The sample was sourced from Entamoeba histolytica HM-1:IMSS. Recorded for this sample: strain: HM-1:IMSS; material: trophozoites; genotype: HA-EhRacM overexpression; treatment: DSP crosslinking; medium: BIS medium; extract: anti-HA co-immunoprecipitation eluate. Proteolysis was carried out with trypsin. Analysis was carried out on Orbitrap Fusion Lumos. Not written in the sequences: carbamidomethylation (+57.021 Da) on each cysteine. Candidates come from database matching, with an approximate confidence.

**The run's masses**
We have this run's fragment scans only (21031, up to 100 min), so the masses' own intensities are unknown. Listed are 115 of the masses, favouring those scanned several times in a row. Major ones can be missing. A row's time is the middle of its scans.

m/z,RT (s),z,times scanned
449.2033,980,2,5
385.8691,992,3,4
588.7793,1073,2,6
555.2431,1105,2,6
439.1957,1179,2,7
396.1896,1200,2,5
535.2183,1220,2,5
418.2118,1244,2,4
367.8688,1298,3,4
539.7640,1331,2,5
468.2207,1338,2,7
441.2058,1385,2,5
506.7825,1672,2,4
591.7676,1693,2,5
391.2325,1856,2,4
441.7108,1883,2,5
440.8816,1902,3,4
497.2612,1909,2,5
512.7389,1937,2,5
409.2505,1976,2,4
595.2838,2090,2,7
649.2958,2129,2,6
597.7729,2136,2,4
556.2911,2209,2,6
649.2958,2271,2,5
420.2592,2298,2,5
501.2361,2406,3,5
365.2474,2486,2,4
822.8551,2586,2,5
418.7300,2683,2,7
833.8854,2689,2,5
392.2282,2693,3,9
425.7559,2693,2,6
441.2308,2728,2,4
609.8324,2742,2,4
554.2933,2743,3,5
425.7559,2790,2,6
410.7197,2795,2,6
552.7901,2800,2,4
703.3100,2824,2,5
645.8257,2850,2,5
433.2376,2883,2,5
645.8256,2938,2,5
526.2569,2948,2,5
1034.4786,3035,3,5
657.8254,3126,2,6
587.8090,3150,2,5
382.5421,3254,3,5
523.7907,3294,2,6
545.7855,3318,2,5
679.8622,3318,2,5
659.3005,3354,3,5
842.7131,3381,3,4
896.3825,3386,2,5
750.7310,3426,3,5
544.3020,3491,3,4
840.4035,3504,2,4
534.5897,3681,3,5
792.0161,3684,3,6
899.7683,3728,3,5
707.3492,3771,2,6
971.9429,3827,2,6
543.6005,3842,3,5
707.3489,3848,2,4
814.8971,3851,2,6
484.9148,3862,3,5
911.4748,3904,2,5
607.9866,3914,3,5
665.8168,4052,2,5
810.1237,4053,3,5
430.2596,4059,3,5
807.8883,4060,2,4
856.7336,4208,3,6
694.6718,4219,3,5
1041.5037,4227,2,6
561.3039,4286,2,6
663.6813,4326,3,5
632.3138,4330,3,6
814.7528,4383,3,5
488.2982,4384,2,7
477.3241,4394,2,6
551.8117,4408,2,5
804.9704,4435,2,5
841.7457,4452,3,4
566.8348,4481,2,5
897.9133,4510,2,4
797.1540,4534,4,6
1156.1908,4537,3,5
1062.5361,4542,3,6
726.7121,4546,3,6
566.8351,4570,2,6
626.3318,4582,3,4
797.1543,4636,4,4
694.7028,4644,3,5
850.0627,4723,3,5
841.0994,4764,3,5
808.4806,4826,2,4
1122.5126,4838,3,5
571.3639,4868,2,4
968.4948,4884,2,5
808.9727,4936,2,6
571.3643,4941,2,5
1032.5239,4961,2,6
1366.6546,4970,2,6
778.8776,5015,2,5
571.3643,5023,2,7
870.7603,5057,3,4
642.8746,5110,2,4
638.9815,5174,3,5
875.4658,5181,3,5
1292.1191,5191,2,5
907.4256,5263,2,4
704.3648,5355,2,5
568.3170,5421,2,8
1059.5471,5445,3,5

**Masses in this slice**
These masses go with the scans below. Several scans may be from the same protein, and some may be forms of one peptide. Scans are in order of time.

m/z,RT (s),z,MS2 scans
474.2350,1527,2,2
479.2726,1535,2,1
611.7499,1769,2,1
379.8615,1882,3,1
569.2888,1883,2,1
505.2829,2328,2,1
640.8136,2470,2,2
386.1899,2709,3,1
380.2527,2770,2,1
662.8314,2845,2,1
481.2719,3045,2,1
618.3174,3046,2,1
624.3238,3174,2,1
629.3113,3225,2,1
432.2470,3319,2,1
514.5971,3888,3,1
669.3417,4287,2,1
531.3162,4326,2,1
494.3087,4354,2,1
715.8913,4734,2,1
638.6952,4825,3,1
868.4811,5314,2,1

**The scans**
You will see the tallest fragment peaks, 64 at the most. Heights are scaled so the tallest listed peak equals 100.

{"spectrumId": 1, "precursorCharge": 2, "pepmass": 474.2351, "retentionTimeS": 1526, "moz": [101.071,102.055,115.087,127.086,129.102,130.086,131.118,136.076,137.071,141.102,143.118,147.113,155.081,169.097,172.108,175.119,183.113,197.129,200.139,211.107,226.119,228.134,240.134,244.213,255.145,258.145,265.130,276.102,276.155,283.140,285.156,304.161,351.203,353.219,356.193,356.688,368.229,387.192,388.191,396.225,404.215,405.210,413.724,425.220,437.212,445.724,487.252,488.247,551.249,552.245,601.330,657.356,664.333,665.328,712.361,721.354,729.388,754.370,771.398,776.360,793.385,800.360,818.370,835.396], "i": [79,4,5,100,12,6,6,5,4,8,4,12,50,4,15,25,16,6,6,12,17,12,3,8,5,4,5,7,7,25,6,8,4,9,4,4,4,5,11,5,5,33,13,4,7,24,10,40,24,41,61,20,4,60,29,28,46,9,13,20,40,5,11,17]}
Matched peaks: y1 = 175.119, y2 = 304.161, y3 = 405.210, y4 = 552.245, y5 = 665.328, y6 = 793.385, y7^2 = 445.724, b2 = 155.081, b3 = 283.140, b4 = 396.225, y4-CH4SO = 488.247, y5-CH4SO = 601.330, y6-CH4SO = 729.388, y6-NH3 = 776.360, y6-H2O^2 = 388.191, y7-CH4SO^2 = 413.724, y7-NH3^2 = 437.212, b2-H2O = 137.071, b3-H2O = 265.130, a2 = 127.086, a3 = 255.145, a4 = 368.229, int(PQ) = 226.119, immonium Q = 101.071, immonium E = 102.055
Putative IDs:
1. GPQLM[+15.9949]TER (99%)

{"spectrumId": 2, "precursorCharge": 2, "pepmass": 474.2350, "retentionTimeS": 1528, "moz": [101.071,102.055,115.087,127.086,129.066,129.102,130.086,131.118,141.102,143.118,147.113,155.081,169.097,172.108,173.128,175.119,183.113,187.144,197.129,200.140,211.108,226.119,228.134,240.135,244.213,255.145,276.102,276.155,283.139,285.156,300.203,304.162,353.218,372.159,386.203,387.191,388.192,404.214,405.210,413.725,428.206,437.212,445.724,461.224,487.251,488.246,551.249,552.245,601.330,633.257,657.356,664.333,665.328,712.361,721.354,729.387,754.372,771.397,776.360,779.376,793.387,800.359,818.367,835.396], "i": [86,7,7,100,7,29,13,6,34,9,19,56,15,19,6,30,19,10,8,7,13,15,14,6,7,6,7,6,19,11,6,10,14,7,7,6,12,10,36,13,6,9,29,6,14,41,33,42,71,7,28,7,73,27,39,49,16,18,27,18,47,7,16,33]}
The same precursor as scan 1 and at about the same time. Recurring here: that scan's b3, y1, y2, y3, y4, y5, y6 and y7^2.
Matched peaks: y1 = 175.119, y2 = 304.162, y3 = 405.210, y4 = 552.245, y5 = 665.328, y6 = 793.387, y7^2 = 445.724, b2 = 155.081, b3 = 283.139, y4-CH4SO = 488.246, y5-CH4SO = 601.330, y6-CH4SO = 729.387, y6-NH3 = 776.360, y6-H2O^2 = 388.192, y7-CH4SO^2 = 413.725, y7-NH3^2 = 437.212, a2 = 127.086, a3 = 255.145, immonium Q = 101.071, immonium E = 102.055
Putative IDs:
1. GPQLM[+15.9949]TER (99%)

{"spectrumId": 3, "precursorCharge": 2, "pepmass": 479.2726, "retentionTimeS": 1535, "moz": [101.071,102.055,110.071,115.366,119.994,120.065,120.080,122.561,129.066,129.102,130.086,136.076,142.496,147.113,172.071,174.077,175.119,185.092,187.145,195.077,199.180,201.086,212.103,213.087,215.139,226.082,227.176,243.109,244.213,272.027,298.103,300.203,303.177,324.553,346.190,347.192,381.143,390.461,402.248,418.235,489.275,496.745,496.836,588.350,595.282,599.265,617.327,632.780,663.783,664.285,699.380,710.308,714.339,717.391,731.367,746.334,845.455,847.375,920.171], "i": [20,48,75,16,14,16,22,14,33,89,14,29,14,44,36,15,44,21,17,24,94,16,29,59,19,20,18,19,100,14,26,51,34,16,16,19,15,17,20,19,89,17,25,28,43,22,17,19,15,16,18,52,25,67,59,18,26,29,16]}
Matched peaks: y1 = 147.113, y3 = 347.192, y4 = 418.235, y6 = 617.327, y7 = 731.367, b2 = 227.176, y1-H2O = 129.102, y1-NH3 = 130.086, y7-NH3 = 714.339, a2 = 199.180, immonium Q = 101.071, immonium E = 102.055
Putative IDs:
1. LINQAAAEK (99%)

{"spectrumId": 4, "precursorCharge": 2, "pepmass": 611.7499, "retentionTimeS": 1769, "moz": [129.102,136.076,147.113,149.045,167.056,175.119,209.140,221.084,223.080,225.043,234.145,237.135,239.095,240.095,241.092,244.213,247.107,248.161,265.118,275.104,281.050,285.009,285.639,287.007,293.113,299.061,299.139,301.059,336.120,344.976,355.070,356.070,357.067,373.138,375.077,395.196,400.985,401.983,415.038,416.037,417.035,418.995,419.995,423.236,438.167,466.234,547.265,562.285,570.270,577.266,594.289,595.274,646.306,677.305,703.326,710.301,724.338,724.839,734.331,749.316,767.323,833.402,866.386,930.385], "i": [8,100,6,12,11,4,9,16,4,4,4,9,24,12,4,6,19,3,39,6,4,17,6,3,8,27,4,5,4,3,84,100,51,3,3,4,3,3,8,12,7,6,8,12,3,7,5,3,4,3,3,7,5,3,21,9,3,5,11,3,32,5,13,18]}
Matched peaks: y1 = 147.113, y2 = 248.161, y3 = 395.196, y4 = 466.234, y5 = 595.274, y6 = 710.301, y7 = 767.323, y8 = 930.385, b2 = 293.113, y1-H2O = 129.102, y5-H2O = 577.266, y6-CH4SO = 646.306, y7-CH4SO = 703.326, y7-H2O = 749.316, y8-CH4SO = 866.386, b2-H2O = 275.104, b3-H2O = 438.167, a2 = 265.118, int(YGD) = 336.120, int(GDEA) = 373.138, immonium Y = 136.076
Putative IDs:
1. EYYGDEAM[+15.9949]TK (99%)

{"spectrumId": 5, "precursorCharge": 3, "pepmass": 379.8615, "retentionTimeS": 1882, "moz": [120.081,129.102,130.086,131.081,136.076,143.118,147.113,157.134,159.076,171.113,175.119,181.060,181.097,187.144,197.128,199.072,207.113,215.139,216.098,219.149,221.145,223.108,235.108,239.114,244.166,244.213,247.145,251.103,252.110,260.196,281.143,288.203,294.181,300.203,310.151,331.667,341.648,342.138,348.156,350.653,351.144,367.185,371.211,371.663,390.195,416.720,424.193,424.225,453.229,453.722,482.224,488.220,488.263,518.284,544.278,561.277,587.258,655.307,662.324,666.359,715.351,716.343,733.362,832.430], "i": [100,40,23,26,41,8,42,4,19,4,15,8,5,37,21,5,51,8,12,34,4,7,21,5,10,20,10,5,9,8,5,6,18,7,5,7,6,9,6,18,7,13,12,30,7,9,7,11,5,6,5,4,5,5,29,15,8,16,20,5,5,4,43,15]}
Matched peaks: y1 = 147.113, y4 = 561.277, y4^2 = 281.143, y5 = 662.324, y5^2 = 331.667, y6 = 733.362, y6^2 = 367.185, y7 = 832.430, y7^2 = 416.720, b2 = 159.076, y1-H2O = 129.102, y1-NH3 = 130.086, y6-H2O = 715.351, y6-NH3 = 716.343, a2 = 131.081, int(VA-CO) = 143.118, int(VA) = 171.113, int(SF-CO) = 207.113, int(FV-CO) = 219.149, int(SF) = 235.108, int(TH) = 239.114, int(FV) = 247.145, int(HN) = 252.110, int(ATH) = 310.151, int(ATHN) = 424.193, immonium F = 120.081, immonium Y = 136.076
Putative IDs:
1. ASFVATHNYK (99%)

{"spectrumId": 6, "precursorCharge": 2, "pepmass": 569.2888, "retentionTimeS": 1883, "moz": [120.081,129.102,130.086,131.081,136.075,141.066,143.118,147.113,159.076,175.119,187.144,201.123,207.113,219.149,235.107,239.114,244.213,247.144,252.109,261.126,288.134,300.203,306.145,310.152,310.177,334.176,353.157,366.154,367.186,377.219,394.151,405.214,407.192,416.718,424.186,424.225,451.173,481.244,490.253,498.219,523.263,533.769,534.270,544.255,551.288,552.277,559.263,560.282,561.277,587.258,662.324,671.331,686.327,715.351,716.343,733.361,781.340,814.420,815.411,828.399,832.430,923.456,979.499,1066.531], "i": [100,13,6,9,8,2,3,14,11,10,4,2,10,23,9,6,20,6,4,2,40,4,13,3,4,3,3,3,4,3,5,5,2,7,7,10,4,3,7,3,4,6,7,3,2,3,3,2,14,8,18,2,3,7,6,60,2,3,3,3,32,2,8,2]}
Same neutral mass as scan 5, at another charge and at about the same time. Shared peaks include scan 5's b2, y1, y4, y5, y6, y6^2, y7 and y7^2.
Matched peaks: y1 = 147.113, y2 = 310.177, y4 = 561.277, y5 = 662.324, y6 = 733.361, y6^2 = 367.186, y7 = 832.430, y7^2 = 416.718, y8 = 979.499, y8^2 = 490.253, y9 = 1066.531, y9^2 = 533.769, b2 = 159.076, b3 = 306.145, b4 = 405.214, b8 = 828.399, y1-H2O = 129.102, y1-NH3 = 130.086, y3-NH3 = 407.192, y4-NH3 = 544.255, y6-H2O = 715.351, y6-NH3 = 716.343, y7-H2O = 814.420, y7-NH3 = 815.411, y8-H2O^2 = 481.244, b2-H2O = 141.066, b3-H2O = 288.134, a2 = 131.081, a4 = 377.219, precursor-H2O^2 = 560.282, int(SF-CO) = 207.113, int(FV-CO) = 219.149, int(SF) = 235.107, int(TH) = 239.114, int(FV) = 247.144, int(HN) = 252.109, int(ATH) = 310.152, int(SFV) = 334.176, int(THN) = 353.157, immonium F = 120.081, immonium Y = 136.075, y9^2 iso1 = 534.270
Putative IDs:
1. ASFVATHNYK (99%)

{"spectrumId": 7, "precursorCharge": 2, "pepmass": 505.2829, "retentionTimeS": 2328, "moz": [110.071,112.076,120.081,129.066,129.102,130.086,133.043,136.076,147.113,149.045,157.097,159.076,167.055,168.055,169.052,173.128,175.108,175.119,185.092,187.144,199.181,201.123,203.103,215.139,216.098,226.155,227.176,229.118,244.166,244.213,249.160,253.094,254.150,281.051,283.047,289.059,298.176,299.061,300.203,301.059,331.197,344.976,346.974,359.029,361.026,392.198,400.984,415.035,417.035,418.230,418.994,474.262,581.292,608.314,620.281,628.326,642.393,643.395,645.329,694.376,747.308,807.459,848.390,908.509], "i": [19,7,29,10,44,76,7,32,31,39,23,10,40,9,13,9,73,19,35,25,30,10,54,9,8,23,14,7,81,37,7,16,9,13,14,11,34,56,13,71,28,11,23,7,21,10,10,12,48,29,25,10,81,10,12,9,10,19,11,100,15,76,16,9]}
Matched peaks: y1 = 147.113, y2 = 244.166, y3 = 331.197, y4 = 418.230, y5 = 581.292, y6 = 694.376, y7 = 807.459, y8 = 908.509, b2 = 203.103, y1-H2O = 129.102, y1-NH3 = 130.086, y2-H2O = 226.155, b2-H2O = 185.092, b3-H2O = 298.176, a2 = 175.108, int(TI-CO) = 187.144, int(II-CO) = 199.181, int(TI) = 215.139, int(II) = 227.176, immonium Y = 136.076
Putative IDs:
1. TTIIYSSPK (99%)

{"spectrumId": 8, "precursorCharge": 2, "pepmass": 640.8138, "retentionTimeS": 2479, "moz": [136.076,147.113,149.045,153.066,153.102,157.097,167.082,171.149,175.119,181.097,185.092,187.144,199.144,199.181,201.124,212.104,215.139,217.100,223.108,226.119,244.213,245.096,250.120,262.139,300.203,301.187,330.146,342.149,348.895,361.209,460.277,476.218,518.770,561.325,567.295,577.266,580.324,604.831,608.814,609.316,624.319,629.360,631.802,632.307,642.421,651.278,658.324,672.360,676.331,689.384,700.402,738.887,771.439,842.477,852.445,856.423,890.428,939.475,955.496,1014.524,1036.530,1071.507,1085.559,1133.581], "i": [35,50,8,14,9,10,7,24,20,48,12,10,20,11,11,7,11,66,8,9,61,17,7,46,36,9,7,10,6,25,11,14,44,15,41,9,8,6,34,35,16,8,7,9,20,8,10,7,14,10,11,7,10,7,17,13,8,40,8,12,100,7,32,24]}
Matched peaks: y1 = 147.113, y2 = 262.139, y3 = 361.209, y4 = 460.277, y5 = 561.325, y6 = 689.384, y7 = 852.445, y8 = 939.475, y9 = 1036.530, y9^2 = 518.770, y10 = 1133.581, y10^2 = 567.295, b2 = 245.096, b3 = 342.149, y6-NH3 = 672.360, b2-CH4SO = 181.097, b8-CH4SO = 856.423, b9-CH4SO = 955.496, a2 = 217.100, precursor-CH4SO^2 = 608.814, precursor-H2O^2 = 631.802, int(PS-CO) = 157.097, int(PS-H2O) = 167.082, int(VV-CO) = 171.149, int(PS) = 185.092, int(VV) = 199.144, int(TV) = 201.124, int(PSYQ) = 476.218, int(PSYQT) = 577.266, int(PSYQTV) = 676.331, immonium Y = 136.076, precursor-CH4SO^2 iso1 = 609.316, precursor-H2O^2 iso1 = 632.307
Putative IDs:
1. M[+15.9949]PPSYQTVVDK (99%)

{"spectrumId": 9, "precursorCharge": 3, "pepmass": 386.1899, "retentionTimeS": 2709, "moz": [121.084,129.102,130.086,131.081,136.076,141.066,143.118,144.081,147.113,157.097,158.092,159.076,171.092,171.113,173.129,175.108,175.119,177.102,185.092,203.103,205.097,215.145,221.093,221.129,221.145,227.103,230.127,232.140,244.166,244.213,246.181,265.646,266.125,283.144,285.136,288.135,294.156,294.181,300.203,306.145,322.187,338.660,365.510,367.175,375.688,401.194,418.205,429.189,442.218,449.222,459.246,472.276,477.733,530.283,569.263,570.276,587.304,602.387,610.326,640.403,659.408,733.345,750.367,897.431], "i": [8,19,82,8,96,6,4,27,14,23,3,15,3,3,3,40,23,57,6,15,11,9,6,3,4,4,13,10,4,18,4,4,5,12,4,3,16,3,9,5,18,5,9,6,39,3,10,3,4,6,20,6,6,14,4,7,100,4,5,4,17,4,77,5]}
Matched peaks: y1 = 175.119, y2 = 322.187, y3 = 459.246, y3^2 = 230.127, y4 = 530.283, y4^2 = 265.646, y5 = 587.304, y5^2 = 294.156, y6 = 750.367, y6^2 = 375.688, y7 = 897.431, y7^2 = 449.222, y8^2 = 477.733, b2 = 203.103, y1-NH3 = 158.092, y3-NH3 = 442.218, y5-NH3 = 570.276, y6-NH3 = 733.345, y6-NH3^2 = 367.175, b2-H2O = 185.092, a2 = 175.108, int(TG-CO) = 131.081, int(TG-H2O) = 141.066, int(TG) = 159.076, int(GF-CO) = 177.102, int(GF) = 205.097, int(YG) = 221.093, int(GAH) = 266.125, int(HF) = 285.136, int(TGF-H2O) = 288.135, int(TGF) = 306.145, int(YGAH) = 429.189, immonium Y = 136.076
Putative IDs:
1. TTGFYGAHFR (99%)

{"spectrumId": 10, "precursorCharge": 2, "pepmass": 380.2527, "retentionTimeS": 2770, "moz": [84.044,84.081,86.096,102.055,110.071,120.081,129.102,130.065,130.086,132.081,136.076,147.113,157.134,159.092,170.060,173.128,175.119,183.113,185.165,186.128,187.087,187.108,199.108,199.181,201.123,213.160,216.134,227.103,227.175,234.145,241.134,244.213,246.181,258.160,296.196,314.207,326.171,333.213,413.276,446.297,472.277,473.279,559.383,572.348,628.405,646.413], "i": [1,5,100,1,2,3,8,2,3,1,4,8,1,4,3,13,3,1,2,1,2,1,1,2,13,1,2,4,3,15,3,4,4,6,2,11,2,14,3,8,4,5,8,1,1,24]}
Matched peaks: y1 = 147.113, y2 = 234.145, y3 = 333.213, y4 = 446.297, y5 = 559.383, y6 = 646.413, b2 = 201.123, b3 = 314.207, y1-H2O = 129.102, y1-NH3 = 130.086, y2-H2O = 216.134, y6-H2O = 628.405, b2-H2O = 183.113, b3-H2O = 296.196, a2 = 173.128, int(IV-CO) = 185.165, int(VS) = 187.108, int(II-CO) = 199.181, int(IV) = 213.160, int(II) = 227.175, int(SIIV) = 413.276, immonium K-NH3 = 84.081, immonium L/I = 86.096
Putative IDs:
1. ISIIVSK (95%)

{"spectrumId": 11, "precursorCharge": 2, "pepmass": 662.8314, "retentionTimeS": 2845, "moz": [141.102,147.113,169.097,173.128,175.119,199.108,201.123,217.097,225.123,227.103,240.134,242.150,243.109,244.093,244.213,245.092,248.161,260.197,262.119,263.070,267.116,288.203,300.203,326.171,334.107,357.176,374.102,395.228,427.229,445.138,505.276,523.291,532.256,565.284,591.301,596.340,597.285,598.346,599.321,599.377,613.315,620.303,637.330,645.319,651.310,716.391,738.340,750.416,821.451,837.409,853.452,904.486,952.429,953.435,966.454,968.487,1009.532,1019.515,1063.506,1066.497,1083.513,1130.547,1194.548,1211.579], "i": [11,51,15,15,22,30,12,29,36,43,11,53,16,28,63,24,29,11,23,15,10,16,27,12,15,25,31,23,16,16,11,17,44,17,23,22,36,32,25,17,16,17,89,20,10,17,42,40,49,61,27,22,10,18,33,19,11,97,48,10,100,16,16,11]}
Matched peaks: y1 = 147.113, y2 = 248.161, y3 = 395.228, y4 = 523.291, y5 = 637.330, y6 = 750.416, y7 = 821.451, y8 = 968.487, y9 = 1083.513, y10 = 1211.579, b2 = 242.150, b3 = 357.176, y4-H2O = 505.276, y5-NH3 = 620.303, y8-CH4SO = 904.486, y9-CH4SO = 1019.515, y9-NH3 = 1066.497, y10-NH3 = 1194.548, y10-H2O^2 = 597.285, b2-NH3 = 225.123, int(DM[+15.9949]A) = 334.107, int(AINQ) = 427.229
Putative IDs:
1. IQDM[+15.9949]AINQFTK (99%)

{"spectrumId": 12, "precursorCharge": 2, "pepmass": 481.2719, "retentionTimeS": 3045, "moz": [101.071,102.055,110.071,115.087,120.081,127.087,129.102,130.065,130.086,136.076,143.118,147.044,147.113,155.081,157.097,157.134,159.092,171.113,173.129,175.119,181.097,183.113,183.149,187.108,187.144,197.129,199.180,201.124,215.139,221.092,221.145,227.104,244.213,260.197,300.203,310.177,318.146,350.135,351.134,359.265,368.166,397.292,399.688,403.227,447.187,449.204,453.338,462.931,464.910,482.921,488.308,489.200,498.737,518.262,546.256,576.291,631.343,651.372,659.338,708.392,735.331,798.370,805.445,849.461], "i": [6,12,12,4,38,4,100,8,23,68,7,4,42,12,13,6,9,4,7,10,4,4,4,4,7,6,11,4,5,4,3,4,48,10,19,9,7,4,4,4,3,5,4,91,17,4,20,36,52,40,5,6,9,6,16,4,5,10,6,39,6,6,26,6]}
Matched peaks: y1 = 147.113, y2 = 260.197, y3 = 359.265, y4 = 488.308, y5 = 651.372, y6 = 708.392, y7 = 805.445, y7^2 = 403.227, b2 = 157.097, y1-NH3 = 130.086, a2 = 129.102, int(PG-CO) = 127.087, int(PG) = 155.081, int(VP) = 197.129, int(GY) = 221.092, int(PGY) = 318.146, int(GYE) = 350.135, int(PGYE) = 447.187, int(GYEV) = 449.204, int(PGYEV) = 546.256, int(PGYEVL) = 659.338, immonium E = 102.055, immonium Y = 136.076
Putative IDs:
1. GVPGYEVLK (99%)

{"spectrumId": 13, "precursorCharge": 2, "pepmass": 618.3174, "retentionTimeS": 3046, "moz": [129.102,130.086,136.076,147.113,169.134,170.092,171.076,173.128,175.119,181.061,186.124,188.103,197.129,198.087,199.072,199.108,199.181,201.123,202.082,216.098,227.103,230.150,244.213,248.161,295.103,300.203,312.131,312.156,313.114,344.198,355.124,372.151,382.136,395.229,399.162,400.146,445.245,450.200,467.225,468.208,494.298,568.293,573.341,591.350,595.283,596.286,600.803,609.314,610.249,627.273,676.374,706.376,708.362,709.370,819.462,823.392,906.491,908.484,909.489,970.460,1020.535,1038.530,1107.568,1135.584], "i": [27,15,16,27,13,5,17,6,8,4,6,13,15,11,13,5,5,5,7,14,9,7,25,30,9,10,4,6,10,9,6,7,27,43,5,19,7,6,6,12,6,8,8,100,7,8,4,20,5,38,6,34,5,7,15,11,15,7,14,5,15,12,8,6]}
Matched peaks: y1 = 147.113, y2 = 248.161, y3 = 395.229, y4 = 494.298, y5 = 591.350, y6 = 706.376, y7 = 819.462, y8 = 906.491, y9 = 1020.535, y10 = 1107.568, b2 = 216.098, y1-H2O = 129.102, y1-NH3 = 130.086, y2-H2O = 230.150, y5-H2O = 573.341, b2-H2O = 198.087, b2-NH3 = 199.072, b3-H2O = 312.131, b3-NH3 = 313.114, b4-H2O = 399.162, b4-NH3 = 400.146, b6-H2O = 627.273, b8-H2O = 823.392, b9-H2O = 970.460, a2 = 188.103, precursor-H2O^2 = 609.314, int(PV-CO) = 169.134, int(SL-CO) = 173.128, int(PV) = 197.129, int(SL) = 201.123, int(SN) = 202.082, int(DPV) = 312.156, int(PVF) = 344.198, int(PVFT) = 445.245
Putative IDs:
1. QSNSLDPVFTK (99%)

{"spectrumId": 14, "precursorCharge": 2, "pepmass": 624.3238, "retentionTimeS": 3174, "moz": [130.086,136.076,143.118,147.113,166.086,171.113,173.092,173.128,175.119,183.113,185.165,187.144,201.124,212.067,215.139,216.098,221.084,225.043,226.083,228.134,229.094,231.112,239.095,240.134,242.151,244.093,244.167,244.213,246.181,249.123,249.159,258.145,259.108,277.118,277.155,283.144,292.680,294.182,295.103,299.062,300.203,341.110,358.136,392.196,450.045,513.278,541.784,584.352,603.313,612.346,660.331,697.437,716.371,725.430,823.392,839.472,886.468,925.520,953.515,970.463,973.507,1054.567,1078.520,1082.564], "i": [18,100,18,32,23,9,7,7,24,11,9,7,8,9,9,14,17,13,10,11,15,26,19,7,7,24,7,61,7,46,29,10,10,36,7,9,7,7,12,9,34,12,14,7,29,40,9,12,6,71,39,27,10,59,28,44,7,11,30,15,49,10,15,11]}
Matched peaks: y1 = 166.086, b4 = 513.278, b5 = 612.346, b6 = 725.430, b7 = 839.472, b8 = 953.515, b9 = 1082.564, b9^2 = 541.784, y2-H2O = 277.118, a5 = 584.352, a6 = 697.437, a8 = 925.520, a9 = 1054.567, int(NNE) = 358.136
Putative IDs:
1. LRNEVINNEF (99%)

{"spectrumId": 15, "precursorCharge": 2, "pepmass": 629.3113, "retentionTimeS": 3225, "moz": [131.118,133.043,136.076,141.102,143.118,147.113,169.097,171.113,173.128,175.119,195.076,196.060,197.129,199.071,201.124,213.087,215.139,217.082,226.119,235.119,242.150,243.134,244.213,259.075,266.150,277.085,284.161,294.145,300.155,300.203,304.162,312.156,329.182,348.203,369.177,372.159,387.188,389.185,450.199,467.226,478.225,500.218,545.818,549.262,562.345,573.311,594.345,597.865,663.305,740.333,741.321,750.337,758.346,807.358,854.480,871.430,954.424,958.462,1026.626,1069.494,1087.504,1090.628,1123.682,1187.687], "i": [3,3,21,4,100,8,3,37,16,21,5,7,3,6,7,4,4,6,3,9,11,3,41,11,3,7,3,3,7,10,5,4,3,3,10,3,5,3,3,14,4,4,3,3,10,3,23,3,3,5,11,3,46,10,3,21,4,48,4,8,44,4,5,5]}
Matched peaks: y1 = 175.119, y2 = 304.162, y3 = 467.226, y5 = 758.346, y6 = 871.430, y7 = 958.462, y8 = 1087.504, b2 = 171.113, b3 = 300.155, b4 = 387.188, y3-NH3 = 450.199, y5-H2O = 740.333, y5-NH3 = 741.321, y8-H2O = 1069.494, b4-H2O = 369.177, a2 = 143.118, int(ES-H2O) = 199.071, int(IE-CO) = 215.139, int(ES) = 217.082, int(IQ) = 242.150, int(IE) = 243.134, int(SIQ) = 329.182, immonium Y = 136.076
Putative IDs:
1. GIESIQYYER (99%)
Probably co-isolated: SIPHLPQASFGSNASSER/3 at m/z 628.98, with b2 = 201.124, y4 = 478.225, y5 = 549.262, y6 = 663.305, y7 = 750.337, y8 = 807.358, y9 = 954.424

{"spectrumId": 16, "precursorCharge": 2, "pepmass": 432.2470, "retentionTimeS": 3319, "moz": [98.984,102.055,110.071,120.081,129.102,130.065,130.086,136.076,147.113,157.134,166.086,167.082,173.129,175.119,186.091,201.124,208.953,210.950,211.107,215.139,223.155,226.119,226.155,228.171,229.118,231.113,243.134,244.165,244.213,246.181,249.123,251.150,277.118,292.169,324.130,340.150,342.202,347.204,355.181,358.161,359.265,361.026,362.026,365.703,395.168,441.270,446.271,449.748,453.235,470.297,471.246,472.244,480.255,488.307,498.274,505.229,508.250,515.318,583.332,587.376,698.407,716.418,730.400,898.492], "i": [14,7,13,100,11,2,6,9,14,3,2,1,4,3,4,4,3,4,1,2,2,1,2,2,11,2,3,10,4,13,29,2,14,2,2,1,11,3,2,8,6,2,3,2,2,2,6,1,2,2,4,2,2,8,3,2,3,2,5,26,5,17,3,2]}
Matched peaks: y1 = 147.113, y2 = 246.181, y3 = 359.265, y4 = 488.307, y5 = 587.376, y6 = 716.418, b2 = 277.118, b4 = 505.229, y1-H2O = 129.102, y1-NH3 = 130.086, y2-H2O = 228.171, y4-H2O = 470.297, y6-H2O = 698.407, a2 = 249.123, int(EV-CO) = 201.124, int(EV-H2O) = 211.107, int(EI-CO) = 215.139, int(EV) = 229.118, int(EI) = 243.134, int(EVE-H2O) = 340.150, int(VEI) = 342.202, int(EVE) = 358.161, int(VEIV) = 441.270, int(EVEI) = 471.246, immonium E = 102.055, immonium F = 120.081
Putative IDs:
1. FEVEIVK (99%)

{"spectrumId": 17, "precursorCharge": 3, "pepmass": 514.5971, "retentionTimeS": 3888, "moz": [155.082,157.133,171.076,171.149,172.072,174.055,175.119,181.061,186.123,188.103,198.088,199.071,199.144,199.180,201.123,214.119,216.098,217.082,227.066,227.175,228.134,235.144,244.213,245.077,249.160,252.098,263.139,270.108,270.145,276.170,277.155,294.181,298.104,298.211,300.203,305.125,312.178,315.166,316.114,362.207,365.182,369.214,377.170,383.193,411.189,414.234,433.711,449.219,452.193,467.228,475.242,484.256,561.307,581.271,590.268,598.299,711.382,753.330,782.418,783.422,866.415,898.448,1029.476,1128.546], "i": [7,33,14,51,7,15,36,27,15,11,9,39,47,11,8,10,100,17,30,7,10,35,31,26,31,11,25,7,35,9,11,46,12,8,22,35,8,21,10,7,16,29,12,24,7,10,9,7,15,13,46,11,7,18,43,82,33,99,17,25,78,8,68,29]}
Matched peaks: y1 = 175.119, y2 = 312.178, y3 = 475.242, y4 = 590.268, y5 = 753.330, y5^2 = 377.170, y6 = 866.415, y6^2 = 433.711, y7 = 1029.476, y8 = 1128.546, b2 = 216.098, b3 = 315.166, b4 = 414.234, b2-H2O = 198.088, b2-NH3 = 199.071, a2 = 188.103, int(VVV) = 298.211, int(VVY) = 362.207
Putative IDs:
1. TNVVVYLYDYHR (99%)

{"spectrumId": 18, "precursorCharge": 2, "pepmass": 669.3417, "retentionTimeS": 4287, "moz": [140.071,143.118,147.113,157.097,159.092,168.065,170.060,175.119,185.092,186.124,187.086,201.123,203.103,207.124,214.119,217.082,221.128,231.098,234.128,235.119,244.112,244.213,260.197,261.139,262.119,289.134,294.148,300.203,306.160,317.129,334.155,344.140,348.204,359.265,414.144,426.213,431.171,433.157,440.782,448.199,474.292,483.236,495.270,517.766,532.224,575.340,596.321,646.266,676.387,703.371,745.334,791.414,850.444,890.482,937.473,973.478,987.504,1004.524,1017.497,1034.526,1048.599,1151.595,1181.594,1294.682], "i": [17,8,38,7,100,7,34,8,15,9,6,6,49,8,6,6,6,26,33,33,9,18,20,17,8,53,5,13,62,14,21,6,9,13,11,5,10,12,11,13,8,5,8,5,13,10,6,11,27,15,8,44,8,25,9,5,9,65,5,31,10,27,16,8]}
Matched peaks: y1 = 147.113, y2 = 260.197, y3 = 359.265, y4 = 474.292, y5 = 575.340, y6 = 676.387, y7 = 791.414, y8 = 890.482, y9 = 1004.524, y10 = 1151.595, b2 = 334.155, b3 = 448.199, y9-NH3 = 987.504, b3-NH3 = 431.171, b6-H2O = 745.334, a2 = 306.160, int(TT-H2O) = 185.092, int(NV-CO) = 186.124, int(TT) = 203.103, int(NV) = 214.119, int(DT) = 217.082, int(FN) = 262.119, int(DTTD) = 433.157, immonium W = 159.092
Putative IDs:
1. WFNVDTTDVLK (99%)
Probably co-isolated: TETFPHLFPSFSNNQIK/3 at m/z 669.67, with b2 = 231.098, y6 = 703.371, y7 = 850.444, y8 = 937.473, b8 = 973.478, y9 = 1034.526, y10 = 1181.594, y11 = 1294.682

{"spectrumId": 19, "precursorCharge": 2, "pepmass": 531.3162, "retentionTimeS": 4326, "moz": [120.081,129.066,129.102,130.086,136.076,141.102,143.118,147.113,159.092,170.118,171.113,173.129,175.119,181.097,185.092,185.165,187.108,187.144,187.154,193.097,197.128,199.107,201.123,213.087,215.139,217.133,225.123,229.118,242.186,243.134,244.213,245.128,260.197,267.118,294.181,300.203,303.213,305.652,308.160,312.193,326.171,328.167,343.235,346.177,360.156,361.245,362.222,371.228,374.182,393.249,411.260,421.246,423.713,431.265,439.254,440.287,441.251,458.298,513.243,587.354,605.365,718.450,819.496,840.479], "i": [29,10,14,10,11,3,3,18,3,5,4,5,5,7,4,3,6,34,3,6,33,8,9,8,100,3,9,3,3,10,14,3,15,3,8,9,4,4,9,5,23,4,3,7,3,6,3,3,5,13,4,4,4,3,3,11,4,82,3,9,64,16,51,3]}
Matched peaks: y1 = 147.113, y2 = 260.197, y3 = 361.245, y4 = 458.298, y5 = 605.365, y6 = 718.450, y7 = 819.496, b2 = 243.134, y1-H2O = 129.102, y1-NH3 = 130.086, y2-H2O = 242.186, y3-H2O = 343.235, y4-H2O = 440.287, y5-H2O = 587.354, y5-H2O^2 = 294.181, b2-H2O = 225.123, b3-H2O = 326.171, b4-H2O = 439.254, a2 = 215.139, int(PT-CO) = 171.113, int(PT-H2O) = 181.097, int(PT) = 199.107, int(FP-CO) = 217.133, int(FP) = 245.128, int(PTI) = 312.193, int(FPT-H2O) = 328.167, int(FPT) = 346.177, immonium F = 120.081
Putative IDs:
1. EITLFPTIK (99%)

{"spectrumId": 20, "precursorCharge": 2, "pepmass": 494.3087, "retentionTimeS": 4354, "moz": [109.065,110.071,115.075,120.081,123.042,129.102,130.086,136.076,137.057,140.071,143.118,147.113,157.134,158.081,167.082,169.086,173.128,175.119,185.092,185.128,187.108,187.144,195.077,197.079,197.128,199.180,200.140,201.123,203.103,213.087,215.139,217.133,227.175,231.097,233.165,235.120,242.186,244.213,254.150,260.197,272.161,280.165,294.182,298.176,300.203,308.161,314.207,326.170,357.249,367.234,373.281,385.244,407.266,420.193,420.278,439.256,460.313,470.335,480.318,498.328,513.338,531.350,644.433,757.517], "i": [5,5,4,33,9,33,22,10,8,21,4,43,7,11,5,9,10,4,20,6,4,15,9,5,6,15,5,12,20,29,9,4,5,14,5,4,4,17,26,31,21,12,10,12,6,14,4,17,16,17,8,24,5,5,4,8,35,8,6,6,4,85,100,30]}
Matched peaks: y1 = 147.113, y2 = 260.197, y3 = 373.281, y4 = 460.313, y5 = 531.350, y6 = 644.433, y7 = 757.517, b2 = 231.097, y1-H2O = 129.102, y1-NH3 = 130.086, y2-H2O = 242.186, y5-H2O = 513.338, y6-NH3^2 = 314.207, b2-H2O = 213.087, b3-H2O = 326.170, b4-H2O = 439.256, a2 = 203.103, int(LA-CO) = 157.134, int(SL-CO) = 173.128, int(LA) = 185.128, int(TI-CO) = 187.144, int(TI-H2O) = 197.128, int(IL-CO) = 199.180, int(SL) = 201.123, int(TI) = 215.139, int(IL) = 227.175, int(LAS-H2O) = 254.150, int(LAS) = 272.161, int(ILAS) = 385.244
Putative IDs:
1. ETILASLIK (99%)

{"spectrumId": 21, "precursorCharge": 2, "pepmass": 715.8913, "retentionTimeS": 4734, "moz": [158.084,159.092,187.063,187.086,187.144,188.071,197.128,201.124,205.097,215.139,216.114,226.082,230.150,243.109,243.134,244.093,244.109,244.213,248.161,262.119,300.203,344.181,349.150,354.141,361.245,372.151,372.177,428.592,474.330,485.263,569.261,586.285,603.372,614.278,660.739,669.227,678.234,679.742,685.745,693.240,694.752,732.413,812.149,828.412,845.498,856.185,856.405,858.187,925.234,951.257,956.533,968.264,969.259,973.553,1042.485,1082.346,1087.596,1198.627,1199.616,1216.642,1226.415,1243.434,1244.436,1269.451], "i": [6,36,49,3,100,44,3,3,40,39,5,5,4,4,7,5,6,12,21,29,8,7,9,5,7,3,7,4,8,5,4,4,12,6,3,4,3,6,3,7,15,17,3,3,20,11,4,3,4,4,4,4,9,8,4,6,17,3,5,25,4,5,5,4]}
Matched peaks: y2 = 248.161, y3 = 361.245, y4 = 474.330, y5 = 603.372, y6 = 732.413, y7 = 845.498, y8 = 973.553, y9 = 1087.596, y10 = 1216.642, b2 = 215.139, b3 = 344.181, b5 = 586.285, b7 = 828.412, y2-H2O = 230.150, y8-NH3 = 956.533, y10-H2O = 1198.627, y10-NH3 = 1199.616, b2-H2O = 197.128, b5-NH3 = 569.261, a2 = 187.144, int(EN-H2O) = 226.082, int(NQ) = 243.109, int(LE) = 243.134, int(EN) = 244.093, int(ENQ-H2O) = 354.141, int(ENQ) = 372.151, int(LEE) = 372.177, int(LEEL) = 485.263
Putative IDs:
1. TLENQLEELITK (99%)

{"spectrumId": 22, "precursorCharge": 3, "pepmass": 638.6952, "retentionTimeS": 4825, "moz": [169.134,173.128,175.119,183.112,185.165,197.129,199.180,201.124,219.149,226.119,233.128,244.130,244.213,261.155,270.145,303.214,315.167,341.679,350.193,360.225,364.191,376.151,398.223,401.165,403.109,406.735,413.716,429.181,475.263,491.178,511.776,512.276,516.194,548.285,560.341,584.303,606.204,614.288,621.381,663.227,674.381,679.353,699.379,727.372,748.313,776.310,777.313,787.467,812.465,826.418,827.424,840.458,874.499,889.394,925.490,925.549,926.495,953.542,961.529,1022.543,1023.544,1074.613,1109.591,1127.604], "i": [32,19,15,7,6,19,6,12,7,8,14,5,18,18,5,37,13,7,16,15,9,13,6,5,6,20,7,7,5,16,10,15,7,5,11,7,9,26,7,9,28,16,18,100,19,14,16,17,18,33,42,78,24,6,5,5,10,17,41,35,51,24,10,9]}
Matched peaks: y2 = 261.155, y3 = 360.225, y5 = 560.341, y6 = 674.381, y7 = 787.467, y8 = 874.499, y9 = 961.529, y10 = 1074.613, b5 = 614.288, b6 = 727.372, b6^2 = 364.191, b7 = 840.458, b8 = 953.542, b10 = 1127.604, y2-NH3 = 244.130, b9-NH3 = 1023.544, b9-NH3^2 = 512.276, b10-H2O = 1109.591, a2 = 201.124, a6 = 699.379, a7 = 812.465, a8 = 925.549, int(SLN) = 315.167
Putative IDs:
1. IDRDNLLLSSLNSLVNK (99%)

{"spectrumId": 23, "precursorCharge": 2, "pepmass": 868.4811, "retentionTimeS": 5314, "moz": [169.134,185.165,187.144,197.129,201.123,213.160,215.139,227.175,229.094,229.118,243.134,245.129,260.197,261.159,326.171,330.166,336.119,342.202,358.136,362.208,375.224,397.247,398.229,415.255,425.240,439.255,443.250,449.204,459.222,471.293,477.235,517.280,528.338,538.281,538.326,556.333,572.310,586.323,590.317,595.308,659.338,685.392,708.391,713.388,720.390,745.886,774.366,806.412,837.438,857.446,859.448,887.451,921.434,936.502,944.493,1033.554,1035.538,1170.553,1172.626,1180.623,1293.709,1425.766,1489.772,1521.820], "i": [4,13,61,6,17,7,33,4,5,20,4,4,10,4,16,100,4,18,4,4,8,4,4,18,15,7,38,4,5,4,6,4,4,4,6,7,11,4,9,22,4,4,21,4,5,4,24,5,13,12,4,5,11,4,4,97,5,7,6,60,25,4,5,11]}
Matched peaks: y2 = 260.197, y3 = 375.224, y5 = 595.308, y6 = 708.391, y7 = 837.438, y8 = 936.502, y9 = 1033.554, y9^2 = 517.280, y10 = 1180.623, y11 = 1293.709, y13 = 1521.820, b2 = 215.139, b3 = 330.166, b4 = 443.250, b5 = 556.333, b2-H2O = 197.129, b4-H2O = 425.240, b5-H2O = 538.326, b6-H2O = 685.392, a2 = 187.144, a4 = 415.255, a5 = 528.338, int(ID-CO) = 201.123, int(IL) = 227.175, int(ID) = 229.118, int(EI) = 243.134, int(FP) = 245.129, int(LF) = 261.159, int(PVE) = 326.171, int(GYD) = 336.119, int(IDI) = 342.202, int(PVEI) = 439.255, int(IGYD) = 449.204, int(ILFP) = 471.293, int(PVEIGY) = 659.338
Putative IDs:
1. TIDILFPVEIGYDIK (99%)
Probably co-isolated: VINNEFGIVEGLM[+15.9949]TTIHATTATQK/3 at m/z 868.78, with b2 = 213.160, y7 = 720.390, y8 = 857.446, y11 = 1172.626, y14 = 1489.772

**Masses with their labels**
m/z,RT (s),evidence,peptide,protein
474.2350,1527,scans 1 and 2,GPQLM[+15.9949]TER,Uncharacterized protein (C4M9J1)
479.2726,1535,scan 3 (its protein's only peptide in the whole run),LINQAAAEK,ALDH1 (rests on one peptide)
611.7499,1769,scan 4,EYYGDEAM[+15.9949]TK,"Long-chain-fatty-acid--CoA ligase, putative (C4LSF2)"
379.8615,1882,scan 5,ASFVATHNYK,Uncharacterized protein (C4M9J1)
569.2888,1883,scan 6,ASFVATHNYK,Uncharacterized protein (C4M9J1)
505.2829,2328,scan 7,TTIIYSSPK,Uncharacterized protein (C4M9J1)
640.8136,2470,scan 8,M[+15.9949]PPSYQTVVDK,Uncharacterized protein (C4M9J1)
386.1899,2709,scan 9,TTGFYGAHFR,Uncharacterized protein (C4M9J1)
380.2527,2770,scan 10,ISIIVSK,Uncharacterized protein (C4M9J1)
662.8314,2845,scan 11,IQDM[+15.9949]AINQFTK,Uncharacterized protein (C4LZA8)
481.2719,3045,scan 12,GVPGYEVLK,"Long-chain-fatty-acid--CoA ligase, putative (C4LSF2)"
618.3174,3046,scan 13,QSNSLDPVFTK,Uncharacterized protein (C4M9J1)
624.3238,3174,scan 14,LRNEVINNEF,"Long-chain-fatty-acid--CoA ligase, putative (C4LSF2)"
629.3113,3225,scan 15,GIESIQYYER,Uncharacterized protein (C4LZA8)
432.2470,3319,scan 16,FEVEIVK,Uncharacterized protein (C4M9J1)
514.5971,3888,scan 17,TNVVVYLYDYHR,Uncharacterized protein (C4M9J1)
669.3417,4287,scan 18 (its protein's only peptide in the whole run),WFNVDTTDVLK,Protein YIPF (C4MBB0) (rests on one peptide)
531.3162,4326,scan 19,EITLFPTIK,Uncharacterized protein (C4LZA8)
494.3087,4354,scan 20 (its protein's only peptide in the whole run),ETILASLIK,Uncharacterized protein (C4M402) (rests on one peptide)
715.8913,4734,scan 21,TLENQLEELITK,Uncharacterized protein (C4LZA8)
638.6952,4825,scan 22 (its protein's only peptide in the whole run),IDRDNLLLSSLNSLVNK,HECT-type E3 ubiquitin transferase (C4LVT5) (rests on one peptide)
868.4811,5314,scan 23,TIDILFPVEIGYDIK,Uncharacterized protein (C4M9J1)

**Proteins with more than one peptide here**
- Scans 1, 2, 5, 6, 7, 8, 9, 10, 13, 16, 17 and 23: 10 peptides of Uncharacterized protein (EHI_011550, C4M9J1). These scans cover residues 75-83, 212-221, 280-302, 315-335, 430-436, 467-477, 481-487 and 490-501 of its 615 residues.
- Scans 4, 12 and 14: 3 peptides of Long-chain-fatty-acid--CoA ligase, putative (EHI_153720, C4LSF2). These scans cover residues 470-479, 603-611 and 649-658 of its 658 residues.
- Scans 11, 15, 19 and 21: 4 peptides of Uncharacterized protein (EHI_000570, C4LZA8). These scans cover residues 130-138, 148-170 and 226-235 of its 237 residues.